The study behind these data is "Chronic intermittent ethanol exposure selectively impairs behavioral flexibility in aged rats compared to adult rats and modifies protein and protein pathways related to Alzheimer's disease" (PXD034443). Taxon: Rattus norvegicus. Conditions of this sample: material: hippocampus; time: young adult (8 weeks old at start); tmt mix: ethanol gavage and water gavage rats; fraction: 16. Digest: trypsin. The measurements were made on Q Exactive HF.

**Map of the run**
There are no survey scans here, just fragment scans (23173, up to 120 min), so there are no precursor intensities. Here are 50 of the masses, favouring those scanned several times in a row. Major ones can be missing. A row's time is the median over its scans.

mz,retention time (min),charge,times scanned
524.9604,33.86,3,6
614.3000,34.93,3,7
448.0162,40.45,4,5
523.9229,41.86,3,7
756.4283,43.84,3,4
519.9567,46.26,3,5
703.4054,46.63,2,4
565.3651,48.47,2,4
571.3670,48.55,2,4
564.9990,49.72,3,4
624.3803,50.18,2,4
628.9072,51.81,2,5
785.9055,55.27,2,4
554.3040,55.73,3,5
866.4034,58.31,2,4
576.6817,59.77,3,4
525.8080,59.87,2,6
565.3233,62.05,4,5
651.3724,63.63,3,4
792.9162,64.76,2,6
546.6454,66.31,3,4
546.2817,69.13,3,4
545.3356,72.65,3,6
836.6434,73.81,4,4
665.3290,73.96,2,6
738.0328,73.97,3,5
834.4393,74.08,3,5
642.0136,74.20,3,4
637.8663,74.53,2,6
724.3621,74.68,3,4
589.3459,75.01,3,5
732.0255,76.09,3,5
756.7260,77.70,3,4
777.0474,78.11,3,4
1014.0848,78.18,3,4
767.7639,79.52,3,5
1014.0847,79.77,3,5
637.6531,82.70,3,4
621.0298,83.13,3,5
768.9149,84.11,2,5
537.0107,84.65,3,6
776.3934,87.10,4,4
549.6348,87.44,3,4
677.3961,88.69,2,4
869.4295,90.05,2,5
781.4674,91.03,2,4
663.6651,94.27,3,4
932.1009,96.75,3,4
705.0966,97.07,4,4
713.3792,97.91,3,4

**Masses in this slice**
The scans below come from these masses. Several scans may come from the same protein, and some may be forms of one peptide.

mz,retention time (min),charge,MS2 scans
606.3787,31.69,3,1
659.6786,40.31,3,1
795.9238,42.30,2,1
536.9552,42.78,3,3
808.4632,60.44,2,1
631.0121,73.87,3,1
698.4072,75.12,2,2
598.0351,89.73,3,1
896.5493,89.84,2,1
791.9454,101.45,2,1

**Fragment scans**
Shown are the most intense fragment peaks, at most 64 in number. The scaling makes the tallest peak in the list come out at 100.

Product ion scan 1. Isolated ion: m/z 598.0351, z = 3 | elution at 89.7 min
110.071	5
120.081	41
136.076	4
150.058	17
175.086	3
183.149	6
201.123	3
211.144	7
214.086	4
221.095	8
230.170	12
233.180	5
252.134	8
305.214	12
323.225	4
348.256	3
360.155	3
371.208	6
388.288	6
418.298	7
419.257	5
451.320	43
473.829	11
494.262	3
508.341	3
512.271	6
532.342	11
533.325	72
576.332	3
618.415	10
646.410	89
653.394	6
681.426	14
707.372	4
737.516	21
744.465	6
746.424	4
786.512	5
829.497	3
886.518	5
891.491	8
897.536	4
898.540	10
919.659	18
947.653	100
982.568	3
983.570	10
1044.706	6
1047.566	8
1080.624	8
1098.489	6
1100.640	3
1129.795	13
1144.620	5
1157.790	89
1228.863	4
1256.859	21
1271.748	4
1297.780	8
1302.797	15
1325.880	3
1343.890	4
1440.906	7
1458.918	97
Peaks accounted for: 150.058: y1 +M | 221.095: y2 +A | 737.516: b1 +[+304.2071]-K[+304.2071] | 947.653: b3 +PI | 1044.706: b4 +P | 1157.790: b5 +L | 1256.859: b6 +V | 1343.890: b7 +S | 1458.918: b8 +D | 1325.880: b7-H2O | 1440.906: b8-H2O | 919.659: a3 | 1129.795: a5 | 1228.863: a6 | 183.149: int(PI-CO) | 211.144: int(PI) | 512.271: int(PLVSD) | 305.214: whole tag
Call: [+304.2071]-K[+304.2071]PIPLVSDLAM (prob. 80%); or [+304.2071]-K[+304.2071]PLPLVSDLAM (prob. 15%)
The sequence fits with Ile and with Leu.
Source protein: Protein unc-13 homolog A (Unc13a, Q62768) (or a close relative)

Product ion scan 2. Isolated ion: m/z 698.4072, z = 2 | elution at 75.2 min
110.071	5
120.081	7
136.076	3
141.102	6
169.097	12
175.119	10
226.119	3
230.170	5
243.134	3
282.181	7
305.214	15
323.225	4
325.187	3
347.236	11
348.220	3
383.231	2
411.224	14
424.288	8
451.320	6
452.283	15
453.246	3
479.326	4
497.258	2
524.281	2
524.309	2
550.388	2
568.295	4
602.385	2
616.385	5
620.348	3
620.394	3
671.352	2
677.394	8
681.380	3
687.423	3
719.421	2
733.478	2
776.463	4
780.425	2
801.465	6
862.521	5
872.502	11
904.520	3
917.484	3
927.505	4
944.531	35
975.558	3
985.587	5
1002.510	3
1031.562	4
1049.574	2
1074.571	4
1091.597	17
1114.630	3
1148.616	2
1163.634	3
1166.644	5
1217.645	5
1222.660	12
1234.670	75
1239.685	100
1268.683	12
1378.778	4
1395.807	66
Peaks accounted for: 175.119: y1 +R | 620.348: y5 | 719.421: y6 +V | 944.531: y8 +PQ | 452.283: b1 +[+304.2071]-F | 677.394: b3 +PQ | 776.463: b4 +V | 904.520: b5 +Q | 975.558: b6 +A | 927.505: y8-NH3 | 424.288: a1 | 1395.807: precursor | 120.081: imm F | 305.214: whole tag
Call: [+304.2071]-FPQVQAFVR (prob. 99%)
Source protein: Selenoprotein F (Selenof, Q923V8)

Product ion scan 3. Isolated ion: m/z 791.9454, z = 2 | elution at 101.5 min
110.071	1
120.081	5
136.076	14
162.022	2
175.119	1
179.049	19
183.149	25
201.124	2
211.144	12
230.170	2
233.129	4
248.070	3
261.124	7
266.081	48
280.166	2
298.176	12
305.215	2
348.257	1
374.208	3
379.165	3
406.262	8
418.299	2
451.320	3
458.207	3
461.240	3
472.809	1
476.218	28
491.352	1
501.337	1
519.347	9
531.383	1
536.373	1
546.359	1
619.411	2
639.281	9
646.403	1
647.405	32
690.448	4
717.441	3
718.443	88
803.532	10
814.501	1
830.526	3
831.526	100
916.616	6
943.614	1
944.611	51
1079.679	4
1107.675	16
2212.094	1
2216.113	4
Peaks accounted for: 179.049: y1 +C[+57.0215] | 266.081: y2 +S | 379.165: y3 +I | 476.218: y4 +P | 639.281: y5 +Y | 406.262: b1 +[+304.2071]-T | 519.347: b2 +L | 647.405: b3 +Q | 718.443: b4 +A | 831.526: b5 +L | 944.611: b6 +I | 1107.675: b7 +Y | 248.070: y2-H2O | 458.207: y4-H2O | 501.337: b2-H2O | 814.501: b5-NH3 | 491.352: a2 | 619.411: a3 | 690.448: a4 | 803.532: a5 | 916.616: a6 | 1079.679: a7 | 183.149: int(PI-CO) | 201.124: int(IS) | 211.144: int(PI) | 233.129: int(YP-CO) | 261.124: int(YP) | 280.166: int(PIS-H2O) | 298.176: int(PIS) | 374.208: int(IYP) | 461.240: int(YPIS) | 136.076: imm Y | 305.215: whole tag
Call: [+304.2071]-TLQALIYPISC[+57.0215] (prob. 99%)
Source protein: Protein unc-13 homolog A (Unc13a, Q62768) (or a close relative)

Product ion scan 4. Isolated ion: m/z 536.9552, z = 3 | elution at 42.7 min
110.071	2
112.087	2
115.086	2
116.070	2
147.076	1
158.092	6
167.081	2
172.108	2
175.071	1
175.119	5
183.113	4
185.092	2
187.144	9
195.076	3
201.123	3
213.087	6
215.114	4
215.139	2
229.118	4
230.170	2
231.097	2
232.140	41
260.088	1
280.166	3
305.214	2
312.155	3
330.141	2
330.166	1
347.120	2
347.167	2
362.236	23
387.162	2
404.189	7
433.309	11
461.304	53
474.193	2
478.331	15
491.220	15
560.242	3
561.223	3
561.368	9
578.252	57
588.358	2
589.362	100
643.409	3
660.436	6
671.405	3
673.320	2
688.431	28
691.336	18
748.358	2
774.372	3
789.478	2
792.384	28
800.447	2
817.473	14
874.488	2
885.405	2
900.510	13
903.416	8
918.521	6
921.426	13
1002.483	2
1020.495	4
Peaks accounted for: 175.119: y1 +R | 232.140: y2 +G | 347.167: y3 +D | 404.189: y4 +G | 491.220: y5 +S | 578.252: y6 +S | 691.336: y7 +I | 792.384: y8 +T | 921.426: y9 +E | 1020.495: y10 +V | 362.236: b1 +[+304.2071]-G | 461.304: b2 +V | 589.362: b3 +Q | 688.431: b4 +V | 817.473: b5 +E | 918.521: b6 +T | 158.092: y1-NH3 | 215.114: y2-NH3 | 330.141: y3-NH3 | 387.162: y4-NH3 | 474.193: y5-NH3 | 560.242: y6-H2O | 561.223: y6-NH3 | 673.320: y7-H2O | 774.372: y8-H2O | 903.416: y9-H2O | 1002.483: y10-H2O | 671.405: b4-NH3 | 800.447: b5-NH3 | 900.510: b6-H2O | 433.309: a2 | 561.368: a3 | 660.436: a4 | 789.478: a5 | 147.076: int(SS-CO) | 175.071: int(SS) | 183.113: int(IS-H2O) | 187.144: int(TI-CO) | 201.123: int(IS) | 213.087: int(ET-H2O) | 215.139: int(TI) | 229.118: int(VE) | 231.097: int(ET) | 260.088: int(SGD) | 312.155: int(VET-H2O) | 330.166: int(VET) | 347.120: int(SSGD) | 112.087: imm R-NH3 | 305.214: whole tag
Call: [+304.2071]-GVQVETISSGDGR (prob. 99%)
Source protein: Peptidyl-prolyl cis-trans isomerase FKBP1A (Fkbp1a, Q62658)

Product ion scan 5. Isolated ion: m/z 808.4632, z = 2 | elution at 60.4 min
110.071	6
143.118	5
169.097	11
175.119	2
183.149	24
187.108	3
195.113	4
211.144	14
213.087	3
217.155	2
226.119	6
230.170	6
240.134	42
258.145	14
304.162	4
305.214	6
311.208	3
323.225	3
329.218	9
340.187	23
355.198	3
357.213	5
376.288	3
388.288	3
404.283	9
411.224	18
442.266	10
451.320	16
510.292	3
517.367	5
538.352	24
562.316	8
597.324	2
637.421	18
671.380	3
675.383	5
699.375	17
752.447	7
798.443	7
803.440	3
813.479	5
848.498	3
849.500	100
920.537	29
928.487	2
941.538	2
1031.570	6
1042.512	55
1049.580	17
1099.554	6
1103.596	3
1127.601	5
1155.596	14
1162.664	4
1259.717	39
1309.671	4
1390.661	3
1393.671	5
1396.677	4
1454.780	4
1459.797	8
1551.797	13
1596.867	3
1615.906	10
Peaks accounted for: 451.320: y1 +K[+304.2071] | 538.352: y2 +S | 637.421: y3 +V | 752.447: y4 +D | 849.500: y5 +P | 920.537: y6 +A | 1049.580: y7 +E | 1162.664: y8 +I | 1259.717: y9 +P | 187.108: b2 +VS | 258.145: b3 +A | 357.213: b4 +V | 1031.570: y7-H2O | 671.380: y10-NH3++ | 169.097: b2-H2O | 240.134: b3-H2O | 329.218: a4 | 183.149: int(PI-CO) | 211.144: int(PI) | 213.087: int(PD) | 340.187: int(PIE) | 355.198: int(SAVP) | 411.224: int(PIEA) | 305.214: whole tag
Call: VSAVPIEAPDVSK[+304.2071] (prob. 99%)
Source protein: Protein unc-13 homolog A (Unc13a, Q62768)

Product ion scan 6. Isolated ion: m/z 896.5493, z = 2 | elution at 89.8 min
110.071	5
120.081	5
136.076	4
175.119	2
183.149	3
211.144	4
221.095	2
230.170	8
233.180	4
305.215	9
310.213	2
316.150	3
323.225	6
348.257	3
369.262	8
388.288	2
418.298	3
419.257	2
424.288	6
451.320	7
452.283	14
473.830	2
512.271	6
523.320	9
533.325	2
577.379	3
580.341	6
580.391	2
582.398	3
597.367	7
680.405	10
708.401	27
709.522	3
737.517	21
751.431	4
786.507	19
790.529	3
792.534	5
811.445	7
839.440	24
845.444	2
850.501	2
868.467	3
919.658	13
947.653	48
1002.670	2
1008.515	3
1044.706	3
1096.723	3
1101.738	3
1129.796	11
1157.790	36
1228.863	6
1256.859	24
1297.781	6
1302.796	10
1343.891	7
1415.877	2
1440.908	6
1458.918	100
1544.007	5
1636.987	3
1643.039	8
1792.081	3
Peaks accounted for: 221.095: y2 +AM | 845.444: y8 | 737.517: b1 +[+304.2071]-K[+304.2071] | 947.653: b3 +PI | 1044.706: b4 +P | 1157.790: b5 +L | 1256.859: b6 +V | 1343.891: b7 +S | 1458.918: b8 +D | 786.507: b9++ +L | 1643.039: b10 +A | 1440.908: b8-H2O | 709.522: a1 | 919.658: a3 | 1129.796: a5 | 1228.863: a6 | 1792.081: precursor | 183.149: int(PI-CO) | 211.144: int(PI) | 310.213: int(PLV) | 316.150: int(SDL) | 512.271: int(PLVSD) | 305.215: whole tag
Call: [+304.2071]-K[+304.2071]PIPLVSDLAM (prob. 80%); or [+304.2071]-K[+304.2071]PLPLVSDLAM (prob. 15%)
The sequence fits with Ile and with Leu.
Source protein: Protein unc-13 homolog A (Unc13a, Q62768) (or a close relative)

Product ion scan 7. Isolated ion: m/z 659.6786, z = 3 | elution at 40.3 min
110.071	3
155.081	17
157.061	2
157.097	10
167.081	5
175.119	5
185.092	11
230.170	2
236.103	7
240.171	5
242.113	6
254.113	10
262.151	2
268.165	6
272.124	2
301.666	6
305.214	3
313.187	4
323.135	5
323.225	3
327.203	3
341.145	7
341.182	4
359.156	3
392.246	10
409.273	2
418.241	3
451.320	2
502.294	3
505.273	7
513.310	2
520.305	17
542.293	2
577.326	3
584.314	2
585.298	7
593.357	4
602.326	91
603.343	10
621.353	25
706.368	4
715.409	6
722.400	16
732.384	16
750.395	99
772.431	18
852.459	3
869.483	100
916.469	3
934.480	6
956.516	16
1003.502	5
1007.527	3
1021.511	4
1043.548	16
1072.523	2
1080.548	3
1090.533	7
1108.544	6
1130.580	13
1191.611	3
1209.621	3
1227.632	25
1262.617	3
Peaks accounted for: 175.119: y1 +R | 262.151: y2 +S | 418.241: y4 +GV | 505.273: y5 +S | 602.326: y6 +P | 301.666: y6++ | 715.409: y7 +I | 772.431: y8 +G | 869.483: y9 +P | 956.516: y10 +S | 1043.548: y11 +S | 1130.580: y12 +S | 1227.632: y13 +P | 392.246: b1 +[+304.2071]-S | 520.305: b2 +Q | 621.353: b3 +T | 750.395: b4 +E | 934.480: b6 +PS | 1021.511: b7 +S | 1108.544: b8 +S | 1262.617: b10 +PG | 584.314: y6-H2O | 585.298: y6-NH3 | 852.459: y9-NH3 | 1209.621: y13-H2O | 502.294: b2-H2O | 603.343: b3-H2O | 732.384: b4-H2O | 916.469: b6-H2O | 1003.502: b7-H2O | 1090.533: b8-H2O | 593.357: a3 | 722.400: a4 | 1080.548: a8 | 155.081: int(PG) | 157.097: int(GV) | 167.081: int(PS-H2O) | 185.092: int(PS) | 242.113: int(SPG) | 254.113: int(PSS-H2O) | 268.165: int(PGI) | 272.124: int(PSS) | 341.145: int(QTE-H2O) | 341.182: int(PSGV) | 359.156: int(QTE) | 305.214: whole tag
Call: [+304.2071]-SQTEPSSSPGIPSGVSR (prob. 99%)
Source protein: 3-phosphoinositide-dependent protein kinase 1 (Pdpk1, O55173)

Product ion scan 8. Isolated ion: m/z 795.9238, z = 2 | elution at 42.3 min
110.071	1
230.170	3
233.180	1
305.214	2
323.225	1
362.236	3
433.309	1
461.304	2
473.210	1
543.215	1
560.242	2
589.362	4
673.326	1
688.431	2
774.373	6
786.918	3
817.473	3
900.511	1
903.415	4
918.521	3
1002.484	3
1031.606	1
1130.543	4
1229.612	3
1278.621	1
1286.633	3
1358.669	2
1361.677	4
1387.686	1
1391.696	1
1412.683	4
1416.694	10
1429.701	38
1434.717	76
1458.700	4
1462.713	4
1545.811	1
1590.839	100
Peaks accounted for: 473.210: y5 | 560.242: y6 +S | 673.326: y7 +I | 774.373: y8 +T | 903.415: y9 +E | 1002.484: y10 +V | 1130.543: y11 +Q | 1229.612: y12 +V | 362.236: b1 +[+304.2071]-G | 461.304: b2 +V | 589.362: b3 +Q | 688.431: b4 +V | 817.473: b5 +E | 918.521: b6 +T | 1031.606: b7 +I | 543.215: y6-NH3 | 900.511: b6-H2O | 433.309: a2 | 786.918: precursor-H2O++ | 1590.839: precursor | 305.214: whole tag
Call: [+304.2071]-GVQVETISS[-18.0106]GDGR (prob. 50%); or [+304.2071]-GVQVETISSGD[-18.0106]GR (prob. 30%); or [+304.2071]-GVQVETIS[-18.0106]SGDGR (prob. 5%)
The fragments leave the site open.
Source protein: Peptidyl-prolyl cis-trans isomerase FKBP1A (Fkbp1a, Q62658)

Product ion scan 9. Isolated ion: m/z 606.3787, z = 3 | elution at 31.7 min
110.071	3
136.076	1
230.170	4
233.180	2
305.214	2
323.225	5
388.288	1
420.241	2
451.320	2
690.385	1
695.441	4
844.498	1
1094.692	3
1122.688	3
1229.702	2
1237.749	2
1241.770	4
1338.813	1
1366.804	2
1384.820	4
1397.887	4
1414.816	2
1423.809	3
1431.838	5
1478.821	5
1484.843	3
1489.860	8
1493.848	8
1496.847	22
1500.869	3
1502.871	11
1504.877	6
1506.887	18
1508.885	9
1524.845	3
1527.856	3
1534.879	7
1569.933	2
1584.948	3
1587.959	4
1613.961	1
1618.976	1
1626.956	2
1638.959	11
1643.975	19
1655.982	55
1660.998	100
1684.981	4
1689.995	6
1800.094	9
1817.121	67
Peaks accounted for: 451.320: y1 +K[+304.2071] | 695.441: y3 +PF | 1397.887: y6 +RNK[+304.2071] | 420.241: b1 +[+304.2071]-D | 690.385: b3 +RN | 1122.688: b4 +K[+304.2071] | 1366.804: b6 +PF | 1094.692: a4 | 1338.813: a6 | 1817.121: precursor | 305.214: whole tag
Call: [+304.2071]-DRNK[+304.2071]PFK[+304.2071] (prob. 90%)
Source protein: Peptidyl-prolyl cis-trans isomerase FKBP1A (Fkbp1a, Q62658) (or a close relative)

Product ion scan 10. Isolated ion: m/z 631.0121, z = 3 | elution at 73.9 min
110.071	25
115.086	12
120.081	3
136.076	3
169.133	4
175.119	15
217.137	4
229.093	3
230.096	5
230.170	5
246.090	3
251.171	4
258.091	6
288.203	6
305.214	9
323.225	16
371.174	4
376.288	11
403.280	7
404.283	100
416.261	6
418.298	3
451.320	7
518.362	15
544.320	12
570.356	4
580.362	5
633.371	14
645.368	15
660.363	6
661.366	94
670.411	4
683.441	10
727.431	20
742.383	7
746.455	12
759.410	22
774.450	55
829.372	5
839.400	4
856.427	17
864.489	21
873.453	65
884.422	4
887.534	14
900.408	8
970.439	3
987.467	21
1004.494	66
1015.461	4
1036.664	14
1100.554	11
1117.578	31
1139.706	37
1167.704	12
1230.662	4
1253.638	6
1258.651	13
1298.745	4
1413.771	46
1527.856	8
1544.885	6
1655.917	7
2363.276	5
Peaks accounted for: 175.119: y1 +R | 288.203: y2 +L | 416.261: y3 +Q | 544.320: y4 +Q | 645.368: y5 +T | 759.410: y6 +N | 873.453: y7 +N | 1004.494: y8 +M | 1117.578: y9 +L | 1230.662: y10 +I | 404.283: b1 +[+304.2071]-V | 661.366: b3 +PC[+57.0215] | 774.450: b4 +I | 887.534: b5 +L | 742.383: y6-NH3 | 856.427: y7-NH3 | 987.467: y8-NH3 | 1100.554: y9-NH3 | 376.288: a1 | 633.371: a3 | 746.455: a4 | 229.093: int(NN) | 230.096: int(PC[+57.0215]-CO) | 246.090: int(MN) | 258.091: int(PC[+57.0215]) | 371.174: int(PC[+57.0215]I) | 305.214: whole tag
Call: [+304.2071]-VPC[+57.0215]ILMNNTQQLR (prob. 99%)
Source protein: Protein unc-13 homolog A (Unc13a, Q62768)

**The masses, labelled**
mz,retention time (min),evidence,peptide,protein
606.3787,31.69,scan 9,[+304.2071]-DRNK[+304.2071]PFK[+304.2071],Fkbp1a (or a close relative)
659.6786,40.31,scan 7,[+304.2071]-SQTEPSSSPGIPSGVSR,Pdpk1
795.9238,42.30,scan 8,[+304.2071]-GVQVETISS[-18.0106]GDGR (site uncertain),Fkbp1a
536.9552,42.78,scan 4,[+304.2071]-GVQVETISSGDGR,Fkbp1a
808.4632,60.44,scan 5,VSAVPIEAPDVSK[+304.2071],Unc13a
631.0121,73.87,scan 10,[+304.2071]-VPC[+57.0215]ILMNNTQQLR,Unc13a
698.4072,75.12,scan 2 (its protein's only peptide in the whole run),[+304.2071]-FPQVQAFVR,Selenof (rests on one peptide)
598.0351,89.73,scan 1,[+304.2071]-K[+304.2071]PIPLVSDLAM (I or L uncertain),Unc13a (or a close relative)
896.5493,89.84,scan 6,[+304.2071]-K[+304.2071]PIPLVSDLAM (I or L uncertain),Unc13a (or a close relative)
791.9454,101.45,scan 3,[+304.2071]-TLQALIYPISC[+57.0215],Unc13a (or a close relative)

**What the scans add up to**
- Scans 1, 3, 5, 6 and 10: 4 peptides of Protein unc-13 homolog A (Unc13a, Q62768). These scans cover residues 401-413, 511-521, 553-563 and 1264-1276 of its 1735 residues. 2 of the peptides could also come from a close relative.
- Scans 4, 8 and 9: 2 peptides of Peptidyl-prolyl cis-trans isomerase FKBP1A (Fkbp1a, Q62658). These scans cover residues 2-14 and 42-48 of its 108 residues. 1 of the peptides could also come from a close relative.